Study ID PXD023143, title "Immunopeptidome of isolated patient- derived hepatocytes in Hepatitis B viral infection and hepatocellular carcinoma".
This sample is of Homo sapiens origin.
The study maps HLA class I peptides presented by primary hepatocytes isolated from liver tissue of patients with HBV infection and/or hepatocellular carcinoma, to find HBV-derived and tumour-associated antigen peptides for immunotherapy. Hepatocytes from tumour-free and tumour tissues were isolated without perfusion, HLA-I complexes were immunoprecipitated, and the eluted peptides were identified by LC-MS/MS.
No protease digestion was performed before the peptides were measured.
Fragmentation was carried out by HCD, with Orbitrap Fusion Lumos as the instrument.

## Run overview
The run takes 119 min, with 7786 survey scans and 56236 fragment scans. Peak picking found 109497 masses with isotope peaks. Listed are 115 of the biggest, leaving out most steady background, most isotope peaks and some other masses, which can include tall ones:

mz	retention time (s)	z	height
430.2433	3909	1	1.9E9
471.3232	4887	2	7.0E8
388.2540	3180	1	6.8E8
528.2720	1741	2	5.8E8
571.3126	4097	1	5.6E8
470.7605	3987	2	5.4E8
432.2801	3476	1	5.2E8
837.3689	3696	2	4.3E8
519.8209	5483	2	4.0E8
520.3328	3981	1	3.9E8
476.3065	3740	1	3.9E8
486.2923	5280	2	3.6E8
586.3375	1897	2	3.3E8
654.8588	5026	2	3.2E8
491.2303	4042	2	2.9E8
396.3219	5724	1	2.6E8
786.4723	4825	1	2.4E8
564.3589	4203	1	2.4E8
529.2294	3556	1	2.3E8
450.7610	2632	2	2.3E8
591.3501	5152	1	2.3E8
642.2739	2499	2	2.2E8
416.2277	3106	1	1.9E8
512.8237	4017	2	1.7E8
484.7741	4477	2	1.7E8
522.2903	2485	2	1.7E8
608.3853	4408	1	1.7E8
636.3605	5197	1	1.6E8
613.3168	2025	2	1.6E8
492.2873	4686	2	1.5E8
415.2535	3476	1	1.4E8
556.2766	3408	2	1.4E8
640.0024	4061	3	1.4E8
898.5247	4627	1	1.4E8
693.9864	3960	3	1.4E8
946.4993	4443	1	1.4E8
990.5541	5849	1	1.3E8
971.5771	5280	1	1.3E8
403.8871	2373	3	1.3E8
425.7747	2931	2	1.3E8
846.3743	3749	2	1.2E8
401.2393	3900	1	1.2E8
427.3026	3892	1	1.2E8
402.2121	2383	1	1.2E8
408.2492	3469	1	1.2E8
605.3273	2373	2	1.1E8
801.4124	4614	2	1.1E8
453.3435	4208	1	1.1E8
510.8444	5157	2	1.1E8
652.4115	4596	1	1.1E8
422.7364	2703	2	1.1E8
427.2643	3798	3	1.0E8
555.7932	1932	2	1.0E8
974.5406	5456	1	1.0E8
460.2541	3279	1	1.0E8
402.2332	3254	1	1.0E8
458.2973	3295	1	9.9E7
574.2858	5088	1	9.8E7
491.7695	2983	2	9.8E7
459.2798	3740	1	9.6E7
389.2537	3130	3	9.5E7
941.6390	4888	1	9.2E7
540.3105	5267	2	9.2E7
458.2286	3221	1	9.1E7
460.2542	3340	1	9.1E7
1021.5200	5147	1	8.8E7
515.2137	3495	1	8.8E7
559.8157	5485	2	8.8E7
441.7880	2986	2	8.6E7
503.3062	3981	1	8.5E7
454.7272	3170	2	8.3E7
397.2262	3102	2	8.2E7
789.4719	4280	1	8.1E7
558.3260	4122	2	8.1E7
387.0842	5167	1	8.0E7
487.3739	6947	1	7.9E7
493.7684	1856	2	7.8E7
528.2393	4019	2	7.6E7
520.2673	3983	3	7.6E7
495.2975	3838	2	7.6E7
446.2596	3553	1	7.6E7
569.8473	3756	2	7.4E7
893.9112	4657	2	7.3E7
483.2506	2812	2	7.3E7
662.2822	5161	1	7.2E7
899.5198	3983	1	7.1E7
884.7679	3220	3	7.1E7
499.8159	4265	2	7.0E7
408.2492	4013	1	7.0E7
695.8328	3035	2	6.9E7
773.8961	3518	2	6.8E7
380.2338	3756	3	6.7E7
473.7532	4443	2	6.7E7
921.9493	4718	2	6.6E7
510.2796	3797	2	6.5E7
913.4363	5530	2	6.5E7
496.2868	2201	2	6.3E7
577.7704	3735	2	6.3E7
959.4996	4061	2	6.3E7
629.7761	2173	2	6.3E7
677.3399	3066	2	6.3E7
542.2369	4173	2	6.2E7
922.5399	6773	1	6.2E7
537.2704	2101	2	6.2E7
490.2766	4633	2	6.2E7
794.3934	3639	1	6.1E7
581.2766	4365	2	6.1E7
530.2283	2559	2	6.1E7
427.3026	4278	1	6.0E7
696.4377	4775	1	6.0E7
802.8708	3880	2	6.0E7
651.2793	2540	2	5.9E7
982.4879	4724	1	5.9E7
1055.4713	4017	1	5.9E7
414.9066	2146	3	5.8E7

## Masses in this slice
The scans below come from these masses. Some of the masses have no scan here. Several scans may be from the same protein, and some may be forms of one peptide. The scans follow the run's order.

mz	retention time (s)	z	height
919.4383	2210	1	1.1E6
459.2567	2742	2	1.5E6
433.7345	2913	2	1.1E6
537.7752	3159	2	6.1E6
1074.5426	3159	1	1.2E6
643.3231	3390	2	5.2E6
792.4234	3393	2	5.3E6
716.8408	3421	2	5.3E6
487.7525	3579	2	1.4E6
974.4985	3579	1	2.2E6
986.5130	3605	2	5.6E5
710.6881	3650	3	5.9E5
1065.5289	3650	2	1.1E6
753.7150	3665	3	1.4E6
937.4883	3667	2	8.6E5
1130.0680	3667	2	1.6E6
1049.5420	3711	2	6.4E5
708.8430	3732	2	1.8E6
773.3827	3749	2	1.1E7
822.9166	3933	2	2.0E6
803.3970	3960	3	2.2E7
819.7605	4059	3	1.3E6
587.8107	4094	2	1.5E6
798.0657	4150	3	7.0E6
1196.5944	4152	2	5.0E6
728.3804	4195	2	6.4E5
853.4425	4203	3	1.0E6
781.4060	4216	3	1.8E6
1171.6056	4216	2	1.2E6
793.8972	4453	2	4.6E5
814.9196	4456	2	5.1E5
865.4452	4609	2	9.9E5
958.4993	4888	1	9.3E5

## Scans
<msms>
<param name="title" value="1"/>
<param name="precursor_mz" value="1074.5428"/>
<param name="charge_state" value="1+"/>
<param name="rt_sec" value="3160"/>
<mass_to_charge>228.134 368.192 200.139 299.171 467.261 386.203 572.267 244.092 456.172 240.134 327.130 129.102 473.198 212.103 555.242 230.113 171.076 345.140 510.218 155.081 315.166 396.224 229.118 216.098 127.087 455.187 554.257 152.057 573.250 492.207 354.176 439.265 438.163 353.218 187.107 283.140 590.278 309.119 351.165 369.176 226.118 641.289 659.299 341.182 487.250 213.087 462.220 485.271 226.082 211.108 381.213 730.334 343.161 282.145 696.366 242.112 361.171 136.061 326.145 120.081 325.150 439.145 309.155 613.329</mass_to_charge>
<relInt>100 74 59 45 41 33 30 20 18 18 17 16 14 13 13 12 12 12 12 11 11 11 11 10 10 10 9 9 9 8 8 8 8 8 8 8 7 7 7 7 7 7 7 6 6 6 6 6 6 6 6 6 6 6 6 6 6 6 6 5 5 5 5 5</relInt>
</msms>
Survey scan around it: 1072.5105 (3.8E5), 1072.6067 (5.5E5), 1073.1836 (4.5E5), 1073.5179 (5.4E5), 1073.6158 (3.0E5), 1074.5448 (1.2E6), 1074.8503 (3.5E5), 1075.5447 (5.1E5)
First choice: NIASVQTNEV
Confidence: 0.99
Protein: Carbamoyl-phosphate synthase [ammonia], mitochondrial (CPS1, P31327)
Peak annotations: y3 361.171 | y4 462.220 | y5 590.278 | b2 228.134 | b3 299.171 | b4 386.203 | b5 485.271 | b6 613.329 | y2-H2O 229.118 | y3-H2O 343.161 | y5-H2O 572.267 | y5-NH3 573.250 | b5-H2O 467.261 | b7-H2O 696.366 | a2 200.139 | internal SVQ 315.166 | internal TNE-H2O 327.130 | internal TNE 345.140 | internal QTNE 473.198

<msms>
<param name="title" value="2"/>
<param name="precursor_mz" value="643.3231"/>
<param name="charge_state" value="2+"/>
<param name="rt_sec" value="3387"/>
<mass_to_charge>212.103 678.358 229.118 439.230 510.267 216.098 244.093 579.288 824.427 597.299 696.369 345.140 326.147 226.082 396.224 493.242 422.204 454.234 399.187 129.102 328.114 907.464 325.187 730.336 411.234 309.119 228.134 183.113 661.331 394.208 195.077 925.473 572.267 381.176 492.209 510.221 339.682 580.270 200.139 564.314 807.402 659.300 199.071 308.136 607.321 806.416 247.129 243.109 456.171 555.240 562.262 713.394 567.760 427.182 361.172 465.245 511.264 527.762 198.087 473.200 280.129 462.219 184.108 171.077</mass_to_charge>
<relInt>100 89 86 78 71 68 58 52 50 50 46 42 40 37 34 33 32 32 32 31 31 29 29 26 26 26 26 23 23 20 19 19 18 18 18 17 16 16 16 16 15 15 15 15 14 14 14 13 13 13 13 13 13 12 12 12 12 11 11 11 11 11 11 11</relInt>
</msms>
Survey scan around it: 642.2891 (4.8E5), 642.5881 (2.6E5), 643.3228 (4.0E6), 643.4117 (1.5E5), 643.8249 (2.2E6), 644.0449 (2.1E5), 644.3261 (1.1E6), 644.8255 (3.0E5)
Relative to scan 1, the neutral mass is about 211.10 Da heavier. Shared peaks include that scan's y3 and y4. Moved by the same mass: scan 1's b2 to 439.230 (b4 here), b3 to 510.267 (b5 here), b4 to 597.299 (b6 here), b5 to 696.369 (b7 here), b6 to 824.427 (b8 here).
First choice: NPNIASVQTNEV
Confidence: 0.99
Protein: Carbamoyl-phosphate synthase [ammonia], mitochondrial (CPS1, P31327)
Peak annotations: y2 247.129 | y3 361.172 | y4 462.219 | b2 212.103 | b3 326.147 | b4 439.230 | b5 510.267 | b6 597.299 | b7 696.369 | b8 824.427 | b9 925.473 | y2-H2O 229.118 | y5-H2O 572.267 | b2-NH3 195.077 | b3-H2O 308.136 | b3-NH3 309.119 | b4-NH3 422.204 | b5-NH3 493.242 | b6-H2O 579.288 | b6-NH3 580.270 | b7-H2O 678.358 | b8-H2O 806.416 | b8-NH3 807.402 | b9-H2O 907.464 | a2 184.108 | a4 411.234 | internal TN-H2O 198.087 | internal NI-CO 200.139 | internal TN 216.098 | internal NE-H2O 226.082 | internal NI 228.134 | internal NE 244.093 | internal PNI 325.187 | internal TNE 345.140 | internal PNIA 396.224 | internal QTNE 473.200

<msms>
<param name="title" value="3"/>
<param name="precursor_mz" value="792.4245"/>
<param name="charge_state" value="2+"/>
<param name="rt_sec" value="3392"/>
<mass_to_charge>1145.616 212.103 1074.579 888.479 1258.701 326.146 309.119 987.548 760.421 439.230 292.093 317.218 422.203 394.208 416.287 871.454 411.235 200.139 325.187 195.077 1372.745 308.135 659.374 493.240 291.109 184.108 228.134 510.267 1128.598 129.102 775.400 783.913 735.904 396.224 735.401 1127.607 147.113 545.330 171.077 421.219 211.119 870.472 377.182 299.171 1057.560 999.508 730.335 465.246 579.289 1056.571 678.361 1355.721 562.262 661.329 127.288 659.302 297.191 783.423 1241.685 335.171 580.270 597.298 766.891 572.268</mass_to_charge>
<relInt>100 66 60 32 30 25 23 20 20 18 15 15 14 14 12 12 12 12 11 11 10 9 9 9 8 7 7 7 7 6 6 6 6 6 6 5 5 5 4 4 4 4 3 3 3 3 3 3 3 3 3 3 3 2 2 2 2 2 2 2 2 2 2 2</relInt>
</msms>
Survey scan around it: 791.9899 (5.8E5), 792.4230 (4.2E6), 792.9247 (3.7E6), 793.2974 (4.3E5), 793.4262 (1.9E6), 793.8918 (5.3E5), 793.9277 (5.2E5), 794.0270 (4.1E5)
Compared with scan 2, the neutral mass is about 298.20 Da heavier. The peaks in common include that scan's b2, b3, b4, b5 and b6. Moved by the same mass: that scan's y2 to 545.330 (y5 here), y3 to 659.374 (y6 here), y4 to 760.421 (y7 here).
First choice: NPNIASVQTNEVGLK
Confidence: 0.99
Protein: Carbamoyl-phosphate synthase [ammonia], mitochondrial (CPS1, P31327)
Peak annotations: y1 147.113 | y3 317.218 | y4 416.287 | y5 545.330 | y6 659.374 | y7 760.421 | y8 888.479 | y9 987.548 | y10 1074.579 | y11 1145.616 | y12 1258.701 | y13 1372.745 | y14++ 735.401 | b2 212.103 | b3 326.146 | b4 439.230 | b5 510.267 | b6 597.298 | y1-H2O 129.102 | y8-H2O 870.472 | y8-NH3 871.454 | y10-H2O 1056.571 | y10-NH3 1057.560 | y11-H2O 1127.607 | y11-NH3 1128.598 | y12-NH3 1241.685 | y13-NH3 1355.721 | b2-NH3 195.077 | b3-H2O 308.135 | b3-NH3 309.119 | b4-H2O 421.219 | b4-NH3 422.203 | b5-NH3 493.240 | b6-H2O 579.289 | b6-NH3 580.270 | b7-H2O 678.361 | a2 184.108 | a4 411.235 | parent-H2O++ 783.423 | parent-NH3++ 783.913 | internal NI-CO 200.139 | internal NI 228.134 | internal NIA 299.171 | internal PNI 325.187 | internal PNIA 396.224 | y14++ iso1 735.904

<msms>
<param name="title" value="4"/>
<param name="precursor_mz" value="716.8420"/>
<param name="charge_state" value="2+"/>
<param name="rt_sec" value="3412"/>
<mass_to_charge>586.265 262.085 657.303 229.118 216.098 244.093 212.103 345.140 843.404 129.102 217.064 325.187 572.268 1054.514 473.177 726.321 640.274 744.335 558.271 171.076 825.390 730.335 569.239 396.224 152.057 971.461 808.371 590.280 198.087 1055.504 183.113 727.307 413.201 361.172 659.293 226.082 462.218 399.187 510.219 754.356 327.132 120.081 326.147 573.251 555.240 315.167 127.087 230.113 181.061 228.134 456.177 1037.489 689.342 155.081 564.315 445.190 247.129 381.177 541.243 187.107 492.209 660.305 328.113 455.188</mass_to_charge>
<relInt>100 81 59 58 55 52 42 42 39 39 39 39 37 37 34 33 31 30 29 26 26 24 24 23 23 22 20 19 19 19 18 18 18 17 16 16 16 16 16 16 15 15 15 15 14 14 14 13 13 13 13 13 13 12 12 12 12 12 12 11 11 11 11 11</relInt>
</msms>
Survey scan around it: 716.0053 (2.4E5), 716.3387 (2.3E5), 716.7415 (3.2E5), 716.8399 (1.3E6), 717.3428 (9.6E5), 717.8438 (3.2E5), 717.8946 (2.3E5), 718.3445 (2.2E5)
Relative to scan 2, the neutral mass is about 147.04 Da heavier. Shared peaks include that scan's y2, y3 and y4. Moved by the same mass: scan 2's b3 to 473.177 (b4 here), b4 to 586.265 (b5 here), b5 to 657.303 (b6 here), b6 to 744.335 (b7 here), b7 to 843.404 (b8 here).
First choice: M[Oxidation]NPNIASVQTNEV
Confidence: 0.99
Protein: Carbamoyl-phosphate synthase [ammonia], mitochondrial (CPS1, P31327)
Peak annotations: y2 247.129 | y3 361.172 | y4 462.218 | y5 590.280 | y6 689.342 | b2 262.085 | b4 473.177 | b5 586.265 | b6 657.303 | b7 744.335 | b8 843.404 | b9 971.461 | y2-H2O 229.118 | y4-NH3 445.190 | y5-H2O 572.268 | y5-NH3 573.251 | b2-CH4SO 198.087 | b5-NH3 569.239 | b6-NH3 640.274 | b7-H2O 726.321 | b7-NH3 727.307 | b8-H2O 825.390 | a5 558.271 | internal SV 187.107 | internal NP 212.103 | internal TN 216.098 | internal NE-H2O 226.082 | internal NI 228.134 | internal QT 230.113 | internal NE 244.093 | internal SVQ 315.167 | internal PNI 325.187 | internal NPN 326.147 | internal TNE-H2O 327.132 | internal TNE 345.140 | internal PNIA 396.224

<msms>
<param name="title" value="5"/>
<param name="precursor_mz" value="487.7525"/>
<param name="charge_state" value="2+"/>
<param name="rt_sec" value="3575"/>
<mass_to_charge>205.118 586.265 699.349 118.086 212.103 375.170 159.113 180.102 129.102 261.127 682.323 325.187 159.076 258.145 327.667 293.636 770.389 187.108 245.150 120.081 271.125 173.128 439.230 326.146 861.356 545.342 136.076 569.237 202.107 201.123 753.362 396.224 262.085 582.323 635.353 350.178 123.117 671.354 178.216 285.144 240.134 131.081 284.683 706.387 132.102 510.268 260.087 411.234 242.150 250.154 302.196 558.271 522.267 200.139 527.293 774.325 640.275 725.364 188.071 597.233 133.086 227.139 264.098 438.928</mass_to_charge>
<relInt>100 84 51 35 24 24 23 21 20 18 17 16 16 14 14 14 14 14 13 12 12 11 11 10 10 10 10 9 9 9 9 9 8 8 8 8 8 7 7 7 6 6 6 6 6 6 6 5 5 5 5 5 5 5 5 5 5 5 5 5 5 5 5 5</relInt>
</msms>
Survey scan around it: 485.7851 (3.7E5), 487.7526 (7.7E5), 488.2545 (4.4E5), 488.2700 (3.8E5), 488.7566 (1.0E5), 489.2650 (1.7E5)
First choice: LM[Oxidation]NPNIASV
Confidence: 0.99
Protein: Carbamoyl-phosphate synthase [ammonia], mitochondrial (CPS1, P31327)
Peak annotations: y1 118.086 | y2 205.118 | b2 261.127 | b3 375.170 | b5 586.265 | b6 699.349 | b7 770.389 | y2-H2O 187.108 | y3-H2O 258.145 | y6-H2O 582.323 | b5-CH4SO 522.267 | b5-NH3 569.237 | b6-CH4SO 635.353 | b6-NH3 682.323 | b7-CH4SO 706.387 | b7-NH3 753.362 | a5 558.271 | a6 671.354 | internal AS-CO 131.081 | internal AS 159.076 | internal NP 212.103 | internal M[Oxidation]N 262.085 | internal PNI 325.187 | internal NPN 326.146 | internal PNIA 396.224 | internal NPNI 439.230

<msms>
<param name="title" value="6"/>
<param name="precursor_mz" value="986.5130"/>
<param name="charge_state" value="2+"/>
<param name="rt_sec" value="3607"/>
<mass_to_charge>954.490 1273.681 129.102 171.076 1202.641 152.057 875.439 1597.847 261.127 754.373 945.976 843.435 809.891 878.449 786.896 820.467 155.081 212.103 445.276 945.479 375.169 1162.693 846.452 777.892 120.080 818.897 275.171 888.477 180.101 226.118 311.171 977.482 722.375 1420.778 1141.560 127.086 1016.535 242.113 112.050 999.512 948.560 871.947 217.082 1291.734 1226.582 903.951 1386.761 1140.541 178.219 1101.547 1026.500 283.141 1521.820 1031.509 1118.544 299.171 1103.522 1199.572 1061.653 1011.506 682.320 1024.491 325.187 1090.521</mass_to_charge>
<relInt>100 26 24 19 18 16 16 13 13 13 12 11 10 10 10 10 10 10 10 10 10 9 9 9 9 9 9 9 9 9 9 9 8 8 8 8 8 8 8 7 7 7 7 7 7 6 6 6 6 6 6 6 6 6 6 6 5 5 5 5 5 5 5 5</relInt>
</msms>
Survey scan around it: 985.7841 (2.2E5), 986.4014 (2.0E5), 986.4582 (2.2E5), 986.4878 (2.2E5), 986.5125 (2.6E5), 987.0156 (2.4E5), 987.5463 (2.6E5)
Relative to scan 5, the neutral mass is about 997.52 Da heavier. Recurring here: that scan's b2 and b3. Moved by the same mass: that scan's y2 to 1202.641 (y11 here).
First choice: LM[Oxidation]NPNIASVQTNEVGLKQ
Confidence: 0.99
Protein: Carbamoyl-phosphate synthase [ammonia], mitochondrial (CPS1, P31327)
Peak annotations: y2 275.171 | y4 445.276 | y8 888.477 | y9 1016.535 | y11 1202.641 | y12 1273.681 | y13 1386.761 | y15 1597.847 | b2 261.127 | b3 375.169 | y9-NH3 999.512 | b3-CH4SO 311.171 | b6-NH3 682.320

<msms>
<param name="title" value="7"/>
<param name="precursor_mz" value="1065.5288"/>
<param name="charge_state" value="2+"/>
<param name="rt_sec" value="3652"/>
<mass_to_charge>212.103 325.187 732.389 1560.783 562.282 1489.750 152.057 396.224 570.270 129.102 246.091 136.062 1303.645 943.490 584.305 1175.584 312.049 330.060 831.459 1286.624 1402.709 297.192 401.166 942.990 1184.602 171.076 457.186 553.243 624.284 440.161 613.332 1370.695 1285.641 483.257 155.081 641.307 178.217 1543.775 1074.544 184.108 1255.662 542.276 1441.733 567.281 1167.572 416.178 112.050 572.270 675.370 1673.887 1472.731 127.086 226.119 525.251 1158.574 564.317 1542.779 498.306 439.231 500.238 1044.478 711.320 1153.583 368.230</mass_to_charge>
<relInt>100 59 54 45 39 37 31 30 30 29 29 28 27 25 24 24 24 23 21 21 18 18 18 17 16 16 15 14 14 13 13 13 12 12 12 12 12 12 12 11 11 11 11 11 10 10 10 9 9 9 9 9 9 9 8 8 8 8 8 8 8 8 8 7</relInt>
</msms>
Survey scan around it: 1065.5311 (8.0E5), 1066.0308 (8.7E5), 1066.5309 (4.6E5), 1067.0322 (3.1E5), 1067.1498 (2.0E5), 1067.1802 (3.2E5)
First choice: MNPNIASVQTNEVGLKQADT
Confidence: 0.99
Protein: Carbamoyl-phosphate synthase [ammonia], mitochondrial (CPS1, P31327)
Peak annotations: y5 562.282 | y6 675.370 | y7 732.389 | y8 831.459 | y10 1074.544 | y11 1175.584 | y12 1303.645 | y13 1402.709 | y14 1489.750 | y15 1560.783 | y16 1673.887 | y18++ 942.990 | b2 246.091 | b4 457.186 | b5 570.270 | b6 641.307 | y4-H2O 416.178 | y11-NH3 1158.574 | y12-H2O 1285.641 | y12-NH3 1286.624 | y14-NH3 1472.731 | y15-H2O 1542.779 | y15-NH3 1543.775 | b4-NH3 440.161 | b5-NH3 553.243 | b6-NH3 624.284 | b7-NH3 711.320 | a5 542.276 | internal NP-CO 184.108 | internal NP 212.103 | internal PNI 325.187 | internal PNIA 396.224 | internal NPNI 439.231 | internal PNIAS 483.257 | y18++ iso1 943.490

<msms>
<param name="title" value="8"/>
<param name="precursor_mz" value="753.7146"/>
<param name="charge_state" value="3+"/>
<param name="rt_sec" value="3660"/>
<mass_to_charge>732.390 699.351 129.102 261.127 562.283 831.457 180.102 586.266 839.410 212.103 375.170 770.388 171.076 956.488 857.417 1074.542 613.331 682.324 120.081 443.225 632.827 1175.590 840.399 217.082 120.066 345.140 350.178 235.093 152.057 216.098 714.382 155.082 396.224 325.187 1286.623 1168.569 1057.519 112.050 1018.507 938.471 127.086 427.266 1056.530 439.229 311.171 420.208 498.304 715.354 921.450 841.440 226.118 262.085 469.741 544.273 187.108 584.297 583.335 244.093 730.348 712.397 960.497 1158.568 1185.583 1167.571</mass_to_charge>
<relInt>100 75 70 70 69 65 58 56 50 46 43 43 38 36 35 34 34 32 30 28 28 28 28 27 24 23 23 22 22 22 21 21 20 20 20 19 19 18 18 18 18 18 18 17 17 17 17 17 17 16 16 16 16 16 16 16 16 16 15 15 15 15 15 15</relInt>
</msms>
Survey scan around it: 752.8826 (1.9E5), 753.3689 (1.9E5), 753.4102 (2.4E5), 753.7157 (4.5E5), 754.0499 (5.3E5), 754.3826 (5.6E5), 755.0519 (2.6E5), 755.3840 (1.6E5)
Against scan 6, the neutral mass is about 287.11 Da heavier. Shared peaks include scan 6's b2 and b3. Moved by the same mass: that scan's y2 to 562.283 (y5 here), y4 to 732.390 (y7 here), y8 to 1175.590 (y11 here).
First choice: LM[Oxidation]NPNIASVQTNEVGLKQADT
Confidence: 0.99
Protein: Carbamoyl-phosphate synthase [ammonia], mitochondrial (CPS1, P31327)
Peak annotations: y1 120.066 | y2 235.093 | y5 562.283 | y7 732.390 | y8 831.457 | y9 960.497 | y10 1074.542 | y11 1175.590 | b2 261.127 | b3 375.170 | b5 586.266 | b6 699.351 | b7 770.388 | b8 857.417 | b9 956.488 | y2-H2O 217.082 | y5-H2O 544.273 | y7-H2O 714.382 | y10-H2O 1056.530 | y10-NH3 1057.519 | y11-NH3 1158.568 | y12-NH3 1286.623 | b3-CH4SO 311.171 | b6-NH3 682.324 | b8-H2O 839.410 | b8-NH3 840.399 | b9-H2O 938.471 | b11-NH3 1168.569 | internal SV 187.108 | internal NP 212.103 | internal TN 216.098 | internal NE 244.093 | internal M[Oxidation]N 262.085 | internal PNI 325.187 | internal TNE 345.140 | internal PNIA 396.224 | internal GLKQ 427.266 | internal NPNI 439.229 | internal VQTN 443.225

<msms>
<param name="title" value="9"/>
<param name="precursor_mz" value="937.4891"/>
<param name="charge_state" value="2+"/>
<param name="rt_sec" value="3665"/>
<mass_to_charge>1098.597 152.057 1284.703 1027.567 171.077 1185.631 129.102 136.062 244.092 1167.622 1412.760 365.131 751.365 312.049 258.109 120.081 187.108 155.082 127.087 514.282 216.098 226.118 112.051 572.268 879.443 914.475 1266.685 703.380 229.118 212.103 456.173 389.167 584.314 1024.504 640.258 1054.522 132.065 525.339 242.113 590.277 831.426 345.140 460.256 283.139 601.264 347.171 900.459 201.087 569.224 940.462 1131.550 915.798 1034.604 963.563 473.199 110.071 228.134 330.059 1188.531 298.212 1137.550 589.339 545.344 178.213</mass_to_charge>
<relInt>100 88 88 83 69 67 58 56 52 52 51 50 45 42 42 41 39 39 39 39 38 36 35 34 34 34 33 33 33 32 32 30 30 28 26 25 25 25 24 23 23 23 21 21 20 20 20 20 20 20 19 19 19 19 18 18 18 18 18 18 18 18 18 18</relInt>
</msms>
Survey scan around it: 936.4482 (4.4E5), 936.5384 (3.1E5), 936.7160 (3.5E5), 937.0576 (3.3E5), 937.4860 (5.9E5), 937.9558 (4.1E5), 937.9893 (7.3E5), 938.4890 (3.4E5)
Compared with scan 4, the neutral mass is about 441.29 Da heavier. Shared peaks include that scan's y5. Moved by the same mass: scan 4's b2 to 703.380 (b6 here), b4 to 914.475 (b8 here), b5 to 1027.567 (b9 here), b6 to 1098.597 (b10 here), b7 to 1185.631 (b11 here).
First choice: KTVLM[Oxidation]NPNIASVQTNEV
Confidence: 0.99
Protein: Carbamoyl-phosphate synthase [ammonia], mitochondrial (CPS1, P31327)
Peak annotations: y5 590.277 | b5 589.339 | b6 703.380 | b8 914.475 | b9 1027.567 | b9++ 514.282 | b10 1098.597 | b11 1185.631 | b12 1284.703 | b13 1412.760 | y2-H2O 229.118 | y5-H2O 572.268 | b5-CH4SO 525.339 | b9-CH4SO 963.563 | b10-CH4SO 1034.604 | b11-H2O 1167.622 | b11-H2O++ 584.314 | b12-H2O 1266.685 | internal TNE 345.140 | internal QTNE 473.199

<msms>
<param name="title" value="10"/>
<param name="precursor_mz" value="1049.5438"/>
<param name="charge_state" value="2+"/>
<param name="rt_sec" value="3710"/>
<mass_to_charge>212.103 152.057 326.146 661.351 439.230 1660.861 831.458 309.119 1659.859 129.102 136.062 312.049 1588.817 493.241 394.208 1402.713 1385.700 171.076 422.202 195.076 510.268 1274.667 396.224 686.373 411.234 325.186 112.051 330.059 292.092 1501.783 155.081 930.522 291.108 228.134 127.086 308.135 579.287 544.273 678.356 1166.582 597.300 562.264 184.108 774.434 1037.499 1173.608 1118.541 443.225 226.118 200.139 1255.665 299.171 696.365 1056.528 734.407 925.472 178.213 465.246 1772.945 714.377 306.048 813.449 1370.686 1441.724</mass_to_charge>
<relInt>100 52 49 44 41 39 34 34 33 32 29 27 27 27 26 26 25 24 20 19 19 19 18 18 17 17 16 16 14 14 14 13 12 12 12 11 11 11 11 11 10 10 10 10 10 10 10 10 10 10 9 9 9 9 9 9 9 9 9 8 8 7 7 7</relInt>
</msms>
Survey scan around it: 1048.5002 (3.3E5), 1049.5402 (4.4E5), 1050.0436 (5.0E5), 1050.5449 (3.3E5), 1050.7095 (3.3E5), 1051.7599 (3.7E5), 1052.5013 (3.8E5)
Compared with scan 3, this peptide measures about 514.24 Da heavier. Shared peaks include scan 3's b2, b3, b4, b5 and b6. Shifted by that mass: that scan's y1 to 661.351 (y6 here), y3 to 831.458 (y8 here), y4 to 930.522 (y9 here), y6 to 1173.608 (y11 here), y7 to 1274.667 (y12 here).
First choice: NPNIASVQTNEVGLKQADTV
Confidence: 0.99
Protein: Carbamoyl-phosphate synthase [ammonia], mitochondrial (CPS1, P31327)
Peak annotations: y6 661.351 | y7 774.434 | y8 831.458 | y9 930.522 | y11 1173.608 | y12 1274.667 | y13 1402.713 | y14 1501.783 | y15 1588.817 | y16 1659.859 | y17 1772.945 | b2 212.103 | b3 326.146 | b4 439.230 | b5 510.268 | b6 597.300 | b7 696.365 | b9 925.472 | y8-H2O 813.449 | y13-NH3 1385.700 | b2-NH3 195.076 | b3-H2O 308.135 | b3-NH3 309.119 | b4-NH3 422.202 | b5-NH3 493.241 | b6-H2O 579.287 | b7-H2O 678.356 | a2 184.108 | a4 411.234 | internal NI-CO 200.139 | internal NI 228.134 | internal NIA 299.171 | internal PNI 325.186 | internal PNIA 396.224 | internal VQTN 443.225 | y16 iso1 1660.861

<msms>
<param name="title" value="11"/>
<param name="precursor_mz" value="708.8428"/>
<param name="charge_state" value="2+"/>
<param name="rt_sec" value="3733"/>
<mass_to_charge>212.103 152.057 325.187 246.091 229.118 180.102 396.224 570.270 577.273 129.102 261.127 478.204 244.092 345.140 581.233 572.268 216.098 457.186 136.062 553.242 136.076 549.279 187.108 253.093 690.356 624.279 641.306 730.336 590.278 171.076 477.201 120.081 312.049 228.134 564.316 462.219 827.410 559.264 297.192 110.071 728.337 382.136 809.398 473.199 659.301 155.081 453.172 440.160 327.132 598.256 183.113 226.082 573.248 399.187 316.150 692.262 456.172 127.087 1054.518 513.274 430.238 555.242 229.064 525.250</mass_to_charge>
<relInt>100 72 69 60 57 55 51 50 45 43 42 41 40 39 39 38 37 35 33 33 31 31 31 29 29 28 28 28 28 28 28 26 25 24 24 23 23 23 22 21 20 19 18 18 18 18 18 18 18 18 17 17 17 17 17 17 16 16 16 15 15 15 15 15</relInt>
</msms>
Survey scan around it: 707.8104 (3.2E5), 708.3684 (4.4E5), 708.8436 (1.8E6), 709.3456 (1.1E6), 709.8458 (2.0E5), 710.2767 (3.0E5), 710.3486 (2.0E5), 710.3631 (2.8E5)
Compared with scan 4, the neutral mass is about 16.00 Da lighter. Shared peaks include scan 4's y4 and y5. Moved by the same mass: that scan's b2 to 246.091, b4 to 457.186, b5 to 570.270, b6 to 641.306, b7 to 728.337.
First choice: MNPNIASVQTNEV
Confidence: 0.99
Protein: Carbamoyl-phosphate synthase [ammonia], mitochondrial (CPS1, P31327)
Peak annotations: y4 462.219 | y5 590.278 | b2 246.091 | b4 457.186 | b5 570.270 | b6 641.306 | b7 728.337 | b8 827.410 | y2-H2O 229.118 | y5-H2O 572.268 | y5-NH3 573.248 | b2-NH3 229.064 | b4-NH3 440.160 | b5-NH3 553.242 | b6-NH3 624.279 | b8-H2O 809.398 | internal PNI 325.187 | internal TNE-H2O 327.132 | internal TNE 345.140 | internal PNIA 396.224 | internal QTNE 473.199

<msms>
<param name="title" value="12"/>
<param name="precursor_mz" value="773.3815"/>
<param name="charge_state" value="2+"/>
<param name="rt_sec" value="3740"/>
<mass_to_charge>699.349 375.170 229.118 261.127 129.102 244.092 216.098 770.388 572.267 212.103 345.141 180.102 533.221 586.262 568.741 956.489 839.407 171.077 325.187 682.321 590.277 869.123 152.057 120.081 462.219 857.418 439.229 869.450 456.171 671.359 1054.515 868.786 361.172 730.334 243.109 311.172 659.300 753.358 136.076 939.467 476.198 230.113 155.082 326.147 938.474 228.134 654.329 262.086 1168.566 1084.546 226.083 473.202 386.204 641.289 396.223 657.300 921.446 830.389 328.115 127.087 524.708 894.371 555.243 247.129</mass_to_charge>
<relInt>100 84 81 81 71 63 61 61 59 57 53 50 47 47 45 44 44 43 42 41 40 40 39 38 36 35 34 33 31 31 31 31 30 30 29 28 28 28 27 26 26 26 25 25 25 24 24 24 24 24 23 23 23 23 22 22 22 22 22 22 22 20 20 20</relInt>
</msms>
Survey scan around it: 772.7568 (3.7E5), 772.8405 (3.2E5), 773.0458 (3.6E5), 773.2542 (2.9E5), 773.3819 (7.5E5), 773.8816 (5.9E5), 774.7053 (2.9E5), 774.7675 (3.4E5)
Against scan 4, the neutral mass is about 113.08 Da heavier. Recurring here: that scan's y2, y3, y4 and y5. Shifted by that mass: scan 4's b2 to 375.170 (b3 here), b4 to 586.262 (b5 here), b5 to 699.349 (b6 here), b6 to 770.388 (b7 here), b7 to 857.418 (b8 here).
First choice: LM[Oxidation]NPNIASVQTNEV
Confidence: 0.99
Protein: Carbamoyl-phosphate synthase [ammonia], mitochondrial (CPS1, P31327)
Peak annotations: y2 247.129 | y3 361.172 | y4 462.219 | y5 590.277 | b2 261.127 | b3 375.170 | b5 586.262 | b6 699.349 | b7 770.388 | b8 857.418 | b9 956.489 | b10 1084.546 | y2-H2O 229.118 | y5-H2O 572.267 | y8-NH3 830.389 | b3-CH4SO 311.172 | b6-NH3 682.321 | b7-NH3 753.358 | b8-H2O 839.407 | b9-H2O 938.474 | b9-NH3 939.467 | b11-NH3 1168.566 | a6 671.359 | internal NP 212.103 | internal TN 216.098 | internal NE-H2O 226.083 | internal NI 228.134 | internal QT 230.113 | internal NE 244.092 | internal M[Oxidation]N 262.086 | internal PNI 325.187 | internal NPN 326.147 | internal TNE 345.141 | internal NIAS 386.204 | internal PNIA 396.223 | internal NPNI 439.229 | internal QTNE 473.202

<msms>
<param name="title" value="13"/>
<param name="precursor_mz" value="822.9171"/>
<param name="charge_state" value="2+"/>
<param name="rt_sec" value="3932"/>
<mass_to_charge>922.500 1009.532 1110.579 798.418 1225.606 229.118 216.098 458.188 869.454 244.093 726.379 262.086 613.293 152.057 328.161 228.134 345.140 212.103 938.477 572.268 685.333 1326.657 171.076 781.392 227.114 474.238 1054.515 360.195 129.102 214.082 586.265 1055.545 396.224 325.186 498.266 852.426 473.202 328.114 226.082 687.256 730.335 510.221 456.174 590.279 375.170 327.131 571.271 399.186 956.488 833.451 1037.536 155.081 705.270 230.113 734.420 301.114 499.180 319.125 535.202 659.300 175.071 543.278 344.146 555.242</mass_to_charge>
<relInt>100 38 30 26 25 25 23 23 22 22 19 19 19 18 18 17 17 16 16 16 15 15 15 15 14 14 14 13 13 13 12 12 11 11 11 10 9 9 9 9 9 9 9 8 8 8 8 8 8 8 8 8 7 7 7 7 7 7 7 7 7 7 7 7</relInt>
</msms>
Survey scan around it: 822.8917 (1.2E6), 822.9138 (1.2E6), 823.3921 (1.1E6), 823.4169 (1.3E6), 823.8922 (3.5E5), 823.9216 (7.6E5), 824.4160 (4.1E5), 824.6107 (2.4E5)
Compared with scan 12, this peptide measures about 99.07 Da heavier. Shared peaks include scan 12's y5. Shifted by that mass: scan 12's b2 to 360.195 (b3 here), b3 to 474.238 (b4 here), b5 to 685.333 (b6 here), b6 to 798.418 (b7 here), b7 to 869.454 (b8 here).
First choice: VLM[Oxidation]NPNIASVQTNEV
Confidence: 0.99
Protein: Carbamoyl-phosphate synthase [ammonia], mitochondrial (CPS1, P31327)
Peak annotations: y5 590.279 | b3 360.195 | b4 474.238 | b6 685.333 | b7 798.418 | b8 869.454 | b9 956.488 | b10 1055.545 | y2-H2O 229.118 | y3-NH3 344.146 | y5-H2O 572.268 | b7-CH4SO 734.420 | b7-NH3 781.392 | b8-NH3 852.426 | b9-H2O 938.477 | b10-H2O 1037.536 | internal PNI 325.186 | internal TNE-H2O 327.131 | internal TNE 345.140 | internal LM[Oxidation]N 375.170 | internal PNIA 396.224 | internal QTNE 473.202
Another precursor seems to contribute: SSGSTDTSPVIDAVTHA (2+, m/z 822.89): b2 175.071 | y2 227.114 | b4 319.125 | y3 328.161 | y5 498.266 | b6 535.202 | y6 613.293 | y7 726.379 | y9 922.500 | y10 1009.532 | y11 1110.579 | y12 1225.606 | y13 1326.657

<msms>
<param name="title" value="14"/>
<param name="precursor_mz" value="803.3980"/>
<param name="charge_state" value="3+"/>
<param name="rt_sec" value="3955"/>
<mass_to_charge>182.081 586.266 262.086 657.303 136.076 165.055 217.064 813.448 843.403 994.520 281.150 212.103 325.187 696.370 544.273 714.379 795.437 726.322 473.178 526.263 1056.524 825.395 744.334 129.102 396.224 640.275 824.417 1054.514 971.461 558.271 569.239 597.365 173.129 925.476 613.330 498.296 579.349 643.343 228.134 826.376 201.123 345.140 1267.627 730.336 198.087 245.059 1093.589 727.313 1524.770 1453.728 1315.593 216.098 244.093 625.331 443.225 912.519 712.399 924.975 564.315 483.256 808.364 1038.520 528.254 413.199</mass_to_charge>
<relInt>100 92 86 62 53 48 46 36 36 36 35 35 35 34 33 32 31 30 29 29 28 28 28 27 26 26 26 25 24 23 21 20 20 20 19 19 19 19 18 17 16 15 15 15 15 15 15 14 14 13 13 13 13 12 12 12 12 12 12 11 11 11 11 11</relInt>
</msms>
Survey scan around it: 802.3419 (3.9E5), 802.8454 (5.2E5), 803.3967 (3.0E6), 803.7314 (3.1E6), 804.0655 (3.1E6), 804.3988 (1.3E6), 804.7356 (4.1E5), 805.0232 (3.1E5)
Compared with scan 4, this peptide measures about 975.50 Da heavier. The peaks in common include scan 4's b2, b4, b5, b6, b7, b8 and b9.
First choice: M[Oxidation]NPNIASVQTNEVGLKQADTVY
Confidence: 0.99
Protein: Carbamoyl-phosphate synthase [ammonia], mitochondrial (CPS1, P31327)
Peak annotations: y1 182.081 | y2 281.150 | y7 824.417 | y9 994.520 | y10 1093.589 | b2 262.086 | b4 473.178 | b5 586.266 | b6 657.303 | b7 744.334 | b8 843.403 | b9 971.461 | b12 1315.593 | b2-CH4SO 198.087 | b2-NH3 245.059 | b5-NH3 569.239 | b6-NH3 640.275 | b7-H2O 726.322 | b7-NH3 727.313 | b8-H2O 825.395 | b8-NH3 826.376 | a5 558.271 | internal TV-CO 173.129 | internal TV 201.123 | internal NP 212.103 | internal TN 216.098 | internal NI 228.134 | internal NE 244.093 | internal PNI 325.187 | internal TNE 345.140 | internal PNIA 396.224 | internal VQTN 443.225 | internal PNIAS 483.256 | immonium Y 136.076

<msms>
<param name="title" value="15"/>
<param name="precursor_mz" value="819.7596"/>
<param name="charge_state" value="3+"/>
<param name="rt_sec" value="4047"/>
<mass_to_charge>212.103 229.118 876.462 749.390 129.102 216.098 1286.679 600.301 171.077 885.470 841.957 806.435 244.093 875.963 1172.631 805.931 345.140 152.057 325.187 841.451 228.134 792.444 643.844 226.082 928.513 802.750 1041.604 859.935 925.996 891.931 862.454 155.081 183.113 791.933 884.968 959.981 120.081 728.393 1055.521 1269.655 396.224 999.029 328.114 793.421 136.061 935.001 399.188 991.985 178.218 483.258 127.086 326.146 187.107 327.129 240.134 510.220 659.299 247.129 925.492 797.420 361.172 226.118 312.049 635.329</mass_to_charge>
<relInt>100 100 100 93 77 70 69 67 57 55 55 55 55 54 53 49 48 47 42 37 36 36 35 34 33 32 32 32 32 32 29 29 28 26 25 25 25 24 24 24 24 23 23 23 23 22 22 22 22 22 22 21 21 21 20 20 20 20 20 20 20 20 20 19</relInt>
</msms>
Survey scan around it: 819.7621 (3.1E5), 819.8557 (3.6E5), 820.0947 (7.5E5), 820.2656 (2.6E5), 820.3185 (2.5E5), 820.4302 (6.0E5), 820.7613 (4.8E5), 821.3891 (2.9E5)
Relative to scan 9, this peptide measures about 583.29 Da heavier. Moved by the same mass, divided by the ion's charge: scan 9's b5 to 1172.631 (b10 here), b6 to 1286.679 (b11 here), b9++ to 805.931 (b14++ here).
First choice: KEENVKTVLMNPNIASVQTNEV
Confidence: 0.99
Protein: Carbamoyl-phosphate synthase [ammonia], mitochondrial (CPS1, P31327)
Peak annotations: y2 247.129 | y3 361.172 | b5 600.301 | b6 728.393 | b8 928.513 | b9 1041.604 | b10 1172.631 | b11 1286.679 | b11++ 643.844 | b13++ 749.390 | b14++ 805.931 | b15++ 841.451 | b16++ 884.968 | y2-H2O 229.118 | b2-H2O 240.134 | b11-NH3 1269.655 | b11-NH3++ 635.329 | b14-NH3++ 797.420 | b16-H2O++ 875.963 | b16-NH3++ 876.462 | b17-H2O++ 925.492 | b17-NH3++ 925.996 | internal PNI 325.187 | internal NPN 326.146 | internal TNE-H2O 327.129 | internal TNE 345.140 | internal PNIA 396.224 | internal PNIAS 483.258 | b14++ iso1 806.435 | b15++ iso1 841.957

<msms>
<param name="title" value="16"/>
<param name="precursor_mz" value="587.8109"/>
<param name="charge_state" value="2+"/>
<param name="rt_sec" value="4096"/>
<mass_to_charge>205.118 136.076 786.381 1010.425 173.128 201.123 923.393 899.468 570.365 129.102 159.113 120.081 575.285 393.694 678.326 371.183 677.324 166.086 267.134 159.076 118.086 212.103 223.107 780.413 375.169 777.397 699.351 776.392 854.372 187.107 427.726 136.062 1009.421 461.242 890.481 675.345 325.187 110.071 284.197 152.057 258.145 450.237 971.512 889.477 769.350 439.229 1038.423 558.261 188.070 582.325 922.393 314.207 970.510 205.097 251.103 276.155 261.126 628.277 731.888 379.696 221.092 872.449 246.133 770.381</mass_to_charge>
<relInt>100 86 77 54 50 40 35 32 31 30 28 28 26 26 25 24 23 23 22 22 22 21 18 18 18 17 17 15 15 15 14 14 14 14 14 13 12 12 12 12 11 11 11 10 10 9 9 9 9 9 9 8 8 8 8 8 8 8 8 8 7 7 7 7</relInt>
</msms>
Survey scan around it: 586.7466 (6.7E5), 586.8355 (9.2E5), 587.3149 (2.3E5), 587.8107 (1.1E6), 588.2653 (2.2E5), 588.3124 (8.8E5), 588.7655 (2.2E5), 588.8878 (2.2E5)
Relative to scan 5, the neutral mass is about 200.12 Da heavier. Recurring here: that scan's y1 and y2. Moved by the same mass: that scan's b2 to 461.242 (b4 here), b3 to 575.285 (b5 here), b5 to 786.381 (b7 here), b6 to 899.468 (b8 here), b7 to 970.510 (b9 here).
First choice: TVLM[Oxidation]NPNIASV
Confidence: 0.99
Protein: Carbamoyl-phosphate synthase [ammonia], mitochondrial (CPS1, P31327)
Peak annotations: y1 118.086 | y2 205.118 | y3 276.155 | b2 201.123 | b3 314.207 | b4 461.242 | b5 575.285 | b7 786.381 | b8 899.468 | b9 970.510 | y2-H2O 187.107 | y3-H2O 258.145 | y6-H2O 582.325 | b5-NH3 558.261 | b7-NH3 769.350 | a2 173.128 | internal PNI 325.187 | internal LM[Oxidation]N 375.169 | internal NPNI 439.229

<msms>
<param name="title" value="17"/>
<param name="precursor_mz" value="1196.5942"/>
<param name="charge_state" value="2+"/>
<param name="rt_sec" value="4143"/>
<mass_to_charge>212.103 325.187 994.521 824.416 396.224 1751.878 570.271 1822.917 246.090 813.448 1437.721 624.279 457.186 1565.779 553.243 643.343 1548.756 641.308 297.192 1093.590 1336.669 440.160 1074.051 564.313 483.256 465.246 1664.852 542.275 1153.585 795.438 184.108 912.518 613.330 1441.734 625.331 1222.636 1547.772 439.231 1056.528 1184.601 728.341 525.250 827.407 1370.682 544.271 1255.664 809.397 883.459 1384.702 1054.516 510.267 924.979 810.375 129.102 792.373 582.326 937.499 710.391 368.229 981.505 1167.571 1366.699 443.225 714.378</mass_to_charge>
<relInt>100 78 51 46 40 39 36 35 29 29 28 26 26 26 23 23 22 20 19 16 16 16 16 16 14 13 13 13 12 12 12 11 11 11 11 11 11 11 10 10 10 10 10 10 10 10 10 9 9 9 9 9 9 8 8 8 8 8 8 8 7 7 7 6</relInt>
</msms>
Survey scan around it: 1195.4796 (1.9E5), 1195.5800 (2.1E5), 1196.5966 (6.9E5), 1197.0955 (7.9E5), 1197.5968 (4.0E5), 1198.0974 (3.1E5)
Against scan 14, the neutral mass is about 16.00 Da lighter. Shared peaks include that scan's y7, y9 and y10. Moved by the same mass: that scan's b2 to 246.090, b4 to 457.186, b5 to 570.271, b6 to 641.308, b7 to 728.341.
First choice: MNPNIASVQTNEVGLKQADTVY
Confidence: 0.99
Protein: Carbamoyl-phosphate synthase [ammonia], mitochondrial (CPS1, P31327)
Peak annotations: y7 824.416 | y8 937.499 | y9 994.521 | y10 1093.590 | y11 1222.636 | y12 1336.669 | y13 1437.721 | y14 1565.779 | y15 1664.852 | y16 1751.878 | y17 1822.917 | y20++ 1074.051 | b2 246.090 | b4 457.186 | b5 570.271 | b6 641.308 | b7 728.341 | b8 827.407 | y14-H2O 1547.772 | y14-NH3 1548.756 | b4-NH3 440.160 | b5-NH3 553.243 | b6-NH3 624.279 | b8-H2O 809.397 | b8-NH3 810.375 | a5 542.275 | internal NP-CO 184.108 | internal NP 212.103 | internal PNI 325.187 | internal PNIA 396.224 | internal NPNI 439.231 | internal VQTN 443.225 | internal PNIAS 483.256 | internal PNIASV 582.326

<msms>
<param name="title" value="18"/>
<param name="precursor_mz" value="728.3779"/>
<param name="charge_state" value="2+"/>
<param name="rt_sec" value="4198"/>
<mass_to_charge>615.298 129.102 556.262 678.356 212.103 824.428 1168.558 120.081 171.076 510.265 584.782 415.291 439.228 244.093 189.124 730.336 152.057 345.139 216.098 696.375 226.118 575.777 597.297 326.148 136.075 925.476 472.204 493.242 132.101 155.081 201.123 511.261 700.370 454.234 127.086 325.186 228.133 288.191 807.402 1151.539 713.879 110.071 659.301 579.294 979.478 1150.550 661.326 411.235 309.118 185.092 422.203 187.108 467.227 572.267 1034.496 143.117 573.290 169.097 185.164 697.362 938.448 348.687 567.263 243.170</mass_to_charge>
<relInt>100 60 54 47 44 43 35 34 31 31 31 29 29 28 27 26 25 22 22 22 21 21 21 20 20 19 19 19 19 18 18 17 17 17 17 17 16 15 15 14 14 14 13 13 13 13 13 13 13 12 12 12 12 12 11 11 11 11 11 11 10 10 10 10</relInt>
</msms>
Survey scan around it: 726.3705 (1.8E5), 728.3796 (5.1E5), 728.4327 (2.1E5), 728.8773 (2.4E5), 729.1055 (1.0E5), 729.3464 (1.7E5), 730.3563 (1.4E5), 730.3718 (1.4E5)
Against scan 3, this peptide measures about 128.09 Da lighter. Shared peaks include that scan's b2, b3, b4, b5 and b6. Moved by the same mass: scan 3's y3 to 189.124 (y2 here), y4 to 288.191 (y3 here).
First choice: NPNIASVQTNEVGL
Confidence: 0.99
Protein: Carbamoyl-phosphate synthase [ammonia], mitochondrial (CPS1, P31327)
Peak annotations: y1 132.101 | y2 189.124 | y3 288.191 | b2 212.103 | b3 326.148 | b4 439.228 | b5 510.265 | b6 597.297 | b7 696.375 | b8 824.428 | b9 925.476 | b11 1168.558 | y6-NH3 615.298 | b3-NH3 309.118 | b4-NH3 422.203 | b5-NH3 493.242 | b6-H2O 579.294 | b7-H2O 678.356 | b8-NH3 807.402 | b11-H2O 1150.550 | b11-NH3 1151.539 | a4 411.235 | internal SV-H2O 169.097 | internal SV 187.108 | internal TN 216.098 | internal NI 228.133 | internal NE 244.093 | internal PNI 325.186 | internal TNE 345.139

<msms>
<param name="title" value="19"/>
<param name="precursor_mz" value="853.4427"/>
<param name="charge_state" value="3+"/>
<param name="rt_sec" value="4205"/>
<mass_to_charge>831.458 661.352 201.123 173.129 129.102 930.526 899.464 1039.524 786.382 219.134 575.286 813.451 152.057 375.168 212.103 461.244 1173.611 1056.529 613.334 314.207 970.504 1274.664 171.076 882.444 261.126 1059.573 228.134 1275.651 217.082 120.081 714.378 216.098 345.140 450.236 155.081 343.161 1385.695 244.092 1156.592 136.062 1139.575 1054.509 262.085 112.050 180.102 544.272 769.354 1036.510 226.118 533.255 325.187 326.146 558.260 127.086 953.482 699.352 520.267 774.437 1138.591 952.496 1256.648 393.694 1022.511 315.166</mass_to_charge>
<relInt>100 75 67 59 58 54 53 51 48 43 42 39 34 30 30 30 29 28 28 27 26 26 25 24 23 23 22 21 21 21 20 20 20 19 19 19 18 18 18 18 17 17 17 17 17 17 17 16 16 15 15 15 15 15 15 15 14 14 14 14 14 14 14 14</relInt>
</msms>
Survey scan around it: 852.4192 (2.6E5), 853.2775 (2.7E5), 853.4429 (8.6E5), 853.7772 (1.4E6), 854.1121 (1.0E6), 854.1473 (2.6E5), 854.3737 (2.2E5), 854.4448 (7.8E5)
Against scan 16, this peptide measures about 1383.70 Da heavier. Shared peaks include that scan's b2, b3, b4, b5, b7, b8 and b9.
First choice: TVLM[Oxidation]NPNIASVQTNEVGLKQADTV
Confidence: 0.99
Protein: Carbamoyl-phosphate synthase [ammonia], mitochondrial (CPS1, P31327)
Peak annotations: y2 219.134 | y5 533.255 | y6 661.352 | y7 774.437 | y8 831.458 | y9 930.526 | y10 1059.573 | y11 1173.611 | y12 1274.664 | b2 201.123 | b3 314.207 | b4 461.244 | b5 575.286 | b7 786.382 | b8 899.464 | b9 970.504 | y8-H2O 813.451 | y12-H2O 1256.648 | b5-NH3 558.260 | b7-NH3 769.354 | b8-NH3 882.444 | b9-H2O 952.496 | b9-NH3 953.482 | b10-H2O 1039.524 | b11-H2O 1138.591 | b11-NH3 1139.575 | a2 173.129 | internal NP 212.103 | internal TN 216.098 | internal DT 217.082 | internal NI 228.134 | internal NE 244.092 | internal LM[Oxidation] 261.126 | internal M[Oxidation]N 262.085 | internal SVQ 315.166 | internal PNI 325.187 | internal NPN 326.146 | internal NEV 343.161 | internal TNE 345.140 | internal LM[Oxidation]N 375.168

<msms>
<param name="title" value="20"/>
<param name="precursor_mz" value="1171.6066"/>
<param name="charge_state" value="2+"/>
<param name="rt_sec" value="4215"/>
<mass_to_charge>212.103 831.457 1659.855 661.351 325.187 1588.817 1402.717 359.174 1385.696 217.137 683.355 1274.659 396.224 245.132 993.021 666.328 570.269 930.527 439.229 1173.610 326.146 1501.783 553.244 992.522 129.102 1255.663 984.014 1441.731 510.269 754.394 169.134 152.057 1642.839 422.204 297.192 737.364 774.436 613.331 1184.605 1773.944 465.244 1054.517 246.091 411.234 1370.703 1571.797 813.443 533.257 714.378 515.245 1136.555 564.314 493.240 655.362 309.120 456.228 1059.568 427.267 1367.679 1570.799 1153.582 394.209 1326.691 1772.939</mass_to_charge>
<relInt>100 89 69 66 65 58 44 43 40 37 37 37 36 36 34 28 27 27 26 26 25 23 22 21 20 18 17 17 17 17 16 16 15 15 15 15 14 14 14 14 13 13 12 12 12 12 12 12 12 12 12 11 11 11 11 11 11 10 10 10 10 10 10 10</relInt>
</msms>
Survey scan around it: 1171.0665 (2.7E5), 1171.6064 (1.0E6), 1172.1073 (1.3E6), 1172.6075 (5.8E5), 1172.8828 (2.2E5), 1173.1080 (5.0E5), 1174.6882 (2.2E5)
Relative to scan 10, the neutral mass is about 244.13 Da heavier. The peaks in common include scan 10's y9, y11, y12, y13, y14, y15, y16 and y17. Moved by the same mass: that scan's b2 to 456.228 (b4 here), b3 to 570.269 (b5 here), b4 to 683.355 (b6 here), b5 to 754.394 (b7 here).
First choice: LMNPNIASVQTNEVGLKQADTV
Confidence: 0.99
Protein: Carbamoyl-phosphate synthase [ammonia], mitochondrial (CPS1, P31327)
Peak annotations: y5 533.257 | y6 661.351 | y7 774.436 | y8 831.457 | y9 930.527 | y10 1059.568 | y11 1173.610 | y12 1274.659 | y13 1402.717 | y14 1501.783 | y15 1588.817 | y16 1659.855 | y17 1772.939 | y19++ 992.522 | b2 245.132 | b3 359.174 | b4 456.228 | b5 570.269 | b6 683.355 | b7 754.394 | y5-H2O 515.245 | y8-H2O 813.443 | y13-NH3 1385.696 | y15-H2O 1570.799 | y15-NH3 1571.797 | y16-NH3 1642.839 | y19-NH3++ 984.014 | b5-NH3 553.244 | b6-NH3 666.328 | b7-NH3 737.364 | a2 217.137 | a6 655.362 | internal NP 212.103 | internal MN 246.091 | internal PNI 325.187 | internal NPN 326.146 | internal PNIA 396.224 | internal GLKQ 427.267 | internal NPNI 439.229 | y19++ iso1 993.021 | y17 iso1 1773.944

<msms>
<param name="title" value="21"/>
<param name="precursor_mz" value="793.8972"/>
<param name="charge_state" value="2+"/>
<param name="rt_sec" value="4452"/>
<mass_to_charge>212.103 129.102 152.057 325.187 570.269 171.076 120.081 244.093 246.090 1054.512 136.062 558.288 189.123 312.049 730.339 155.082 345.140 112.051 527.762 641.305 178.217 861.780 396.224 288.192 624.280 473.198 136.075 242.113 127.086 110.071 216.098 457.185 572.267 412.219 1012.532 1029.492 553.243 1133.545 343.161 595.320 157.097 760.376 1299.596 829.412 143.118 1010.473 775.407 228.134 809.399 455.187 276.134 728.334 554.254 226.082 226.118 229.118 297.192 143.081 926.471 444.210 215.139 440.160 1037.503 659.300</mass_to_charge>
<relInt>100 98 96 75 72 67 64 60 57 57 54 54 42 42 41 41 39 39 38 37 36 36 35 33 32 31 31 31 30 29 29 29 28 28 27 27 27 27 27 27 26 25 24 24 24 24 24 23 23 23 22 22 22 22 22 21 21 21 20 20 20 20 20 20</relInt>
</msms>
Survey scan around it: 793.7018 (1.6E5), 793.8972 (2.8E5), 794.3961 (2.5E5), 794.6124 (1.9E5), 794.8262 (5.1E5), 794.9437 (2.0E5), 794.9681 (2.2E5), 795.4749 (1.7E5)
Relative to scan 18, the neutral mass is about 131.04 Da heavier. Shared peaks include that scan's y2 and y3. Shifted by that mass: that scan's b3 to 457.185 (b4 here), b4 to 570.269 (b5 here), b5 to 641.305 (b6 here), b6 to 728.334 (b7 here), b11 to 1299.596 (b12 here).
First choice: MNPNIASVQTNEVGL
Confidence: 0.99
Protein: Carbamoyl-phosphate synthase [ammonia], mitochondrial (CPS1, P31327)
Peak annotations: y2 189.123 | y3 288.192 | y7 760.376 | b2 246.090 | b4 457.185 | b5 570.269 | b6 641.305 | b7 728.334 | b12 1299.596 | b4-NH3 440.160 | b5-NH3 553.243 | b6-NH3 624.280 | b8-H2O 809.399

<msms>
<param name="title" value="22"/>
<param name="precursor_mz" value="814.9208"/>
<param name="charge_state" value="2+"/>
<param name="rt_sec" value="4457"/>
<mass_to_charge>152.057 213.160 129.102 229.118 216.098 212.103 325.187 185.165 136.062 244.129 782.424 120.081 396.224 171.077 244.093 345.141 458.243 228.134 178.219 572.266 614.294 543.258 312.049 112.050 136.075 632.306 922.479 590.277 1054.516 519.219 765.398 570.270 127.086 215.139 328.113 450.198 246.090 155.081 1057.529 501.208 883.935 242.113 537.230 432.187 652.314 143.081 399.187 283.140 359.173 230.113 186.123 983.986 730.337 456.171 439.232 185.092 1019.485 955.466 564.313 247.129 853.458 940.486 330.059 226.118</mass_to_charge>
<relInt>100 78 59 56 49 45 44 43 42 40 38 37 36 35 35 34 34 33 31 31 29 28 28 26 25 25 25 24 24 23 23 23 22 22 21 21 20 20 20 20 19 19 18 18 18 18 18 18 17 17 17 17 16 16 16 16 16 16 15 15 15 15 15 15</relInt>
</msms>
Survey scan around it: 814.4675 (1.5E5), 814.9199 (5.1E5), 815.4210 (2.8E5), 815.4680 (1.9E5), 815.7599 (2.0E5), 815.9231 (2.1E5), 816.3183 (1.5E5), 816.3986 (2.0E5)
Relative to scan 13, the neutral mass is about 15.99 Da lighter. Shared peaks include scan 13's y5. Moved by the same mass: that scan's b4 to 458.243, b7 to 782.424, b8 to 853.458, b9 to 940.486.
First choice: VLMNPNIASVQTNEV
Confidence: 0.99
Protein: Carbamoyl-phosphate synthase [ammonia], mitochondrial (CPS1, P31327)
Peak annotations: y2 247.129 | y5 590.277 | b2 213.160 | b4 458.243 | b7 782.424 | b8 853.458 | b9 940.486 | y2-H2O 229.118 | y5-H2O 572.266 | b6-NH3 652.314 | b7-NH3 765.398 | b9-H2O 922.479 | a2 185.165 | internal PNI 325.187 | internal TNE 345.141 | internal LMN 359.173 | internal PNIA 396.224 | internal NPNI 439.232

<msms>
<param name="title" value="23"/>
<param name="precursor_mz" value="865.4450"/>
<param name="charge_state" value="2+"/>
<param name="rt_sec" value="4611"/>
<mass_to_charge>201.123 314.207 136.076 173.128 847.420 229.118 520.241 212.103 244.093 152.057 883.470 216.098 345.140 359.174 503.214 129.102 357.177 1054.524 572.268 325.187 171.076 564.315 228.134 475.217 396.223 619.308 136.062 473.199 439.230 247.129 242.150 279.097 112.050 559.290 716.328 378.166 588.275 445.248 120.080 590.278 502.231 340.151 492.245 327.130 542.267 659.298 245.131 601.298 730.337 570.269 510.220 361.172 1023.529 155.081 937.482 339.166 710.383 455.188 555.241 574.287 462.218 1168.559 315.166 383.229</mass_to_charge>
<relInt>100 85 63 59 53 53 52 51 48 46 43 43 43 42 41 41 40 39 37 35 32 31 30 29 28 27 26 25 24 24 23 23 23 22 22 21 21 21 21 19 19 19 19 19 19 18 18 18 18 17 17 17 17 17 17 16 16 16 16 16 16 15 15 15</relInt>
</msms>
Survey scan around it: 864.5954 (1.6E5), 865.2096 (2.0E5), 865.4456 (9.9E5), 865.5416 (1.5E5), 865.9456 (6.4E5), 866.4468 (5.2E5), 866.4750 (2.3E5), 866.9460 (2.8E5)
Against scan 22, the neutral mass is about 101.05 Da heavier. Recurring here: scan 22's y2 and y5. Moved by the same mass: scan 22's b2 to 314.207 (b3 here), b4 to 559.290 (b5 here), b7 to 883.470 (b8 here).
First choice: TVLMNPNIASVQTNEV
Confidence: 0.99
Protein: Carbamoyl-phosphate synthase [ammonia], mitochondrial (CPS1, P31327)
Peak annotations: y2 247.129 | y3 361.172 | y4 462.218 | y5 590.278 | y8 847.420 | b2 201.123 | b3 314.207 | b4 445.248 | b5 559.290 | b8 883.470 | y2-H2O 229.118 | y5-H2O 572.268 | b5-NH3 542.267 | b9-NH3 937.482 | b10-H2O 1023.529 | a2 173.128 | internal SVQ 315.166 | internal PNI 325.187 | internal TNE-H2O 327.130 | internal TNE 345.140 | internal LMN 359.174 | internal PNIA 396.223 | internal NPNI 439.230 | internal QTNE 473.199

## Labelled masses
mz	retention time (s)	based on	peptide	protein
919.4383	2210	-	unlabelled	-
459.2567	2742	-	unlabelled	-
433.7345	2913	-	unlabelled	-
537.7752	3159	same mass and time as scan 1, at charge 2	NIASVQTNEV	CPS1
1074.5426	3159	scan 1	NIASVQTNEV	CPS1
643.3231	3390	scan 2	NPNIASVQTNEV	CPS1
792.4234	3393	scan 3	NPNIASVQTNEVGLK	CPS1
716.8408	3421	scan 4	M[Oxidation]NPNIASVQTNEV	CPS1
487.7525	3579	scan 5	LM[Oxidation]NPNIASV	CPS1
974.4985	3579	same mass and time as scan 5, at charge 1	LM[Oxidation]NPNIASV	CPS1
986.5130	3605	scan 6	LM[Oxidation]NPNIASVQTNEVGLKQ	CPS1
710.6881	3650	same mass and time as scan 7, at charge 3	MNPNIASVQTNEVGLKQADT	CPS1
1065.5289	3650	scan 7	MNPNIASVQTNEVGLKQADT	CPS1
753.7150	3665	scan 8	LM[Oxidation]NPNIASVQTNEVGLKQADT	CPS1
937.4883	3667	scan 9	KTVLM[Oxidation]NPNIASVQTNEV	CPS1
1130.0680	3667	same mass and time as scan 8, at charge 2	LM[Oxidation]NPNIASVQTNEVGLKQADT	CPS1
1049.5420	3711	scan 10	NPNIASVQTNEVGLKQADTV	CPS1
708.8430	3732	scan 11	MNPNIASVQTNEV	CPS1
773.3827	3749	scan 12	LM[Oxidation]NPNIASVQTNEV	CPS1
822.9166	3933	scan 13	VLM[Oxidation]NPNIASVQTNEV	CPS1
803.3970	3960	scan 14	M[Oxidation]NPNIASVQTNEVGLKQADTVY	CPS1
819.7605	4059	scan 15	KEENVKTVLMNPNIASVQTNEV	CPS1
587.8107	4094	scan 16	TVLM[Oxidation]NPNIASV	CPS1
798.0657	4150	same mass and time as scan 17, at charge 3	MNPNIASVQTNEVGLKQADTVY	CPS1
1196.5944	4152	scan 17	MNPNIASVQTNEVGLKQADTVY	CPS1
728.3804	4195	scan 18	NPNIASVQTNEVGL	CPS1
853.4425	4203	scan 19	TVLM[Oxidation]NPNIASVQTNEVGLKQADTV	CPS1
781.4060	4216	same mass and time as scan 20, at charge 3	LMNPNIASVQTNEVGLKQADTV	CPS1
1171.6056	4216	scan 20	LMNPNIASVQTNEVGLKQADTV	CPS1
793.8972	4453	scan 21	MNPNIASVQTNEVGL	CPS1
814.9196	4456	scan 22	VLMNPNIASVQTNEV	CPS1
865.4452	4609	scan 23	TVLMNPNIASVQTNEV	CPS1
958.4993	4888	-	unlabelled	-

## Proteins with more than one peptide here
- Scans 1, 2, 3, 4, 5, 6, 7, 8, 9, 10, 11, 12, 13, 14, 15, 16, 17, 18, 19, 20, 21, 22 and 23: 20 peptides of Carbamoyl-phosphate synthase [ammonia], mitochondrial (CPS1, P31327). These scans cover residues 453-483 of its 1500 residues.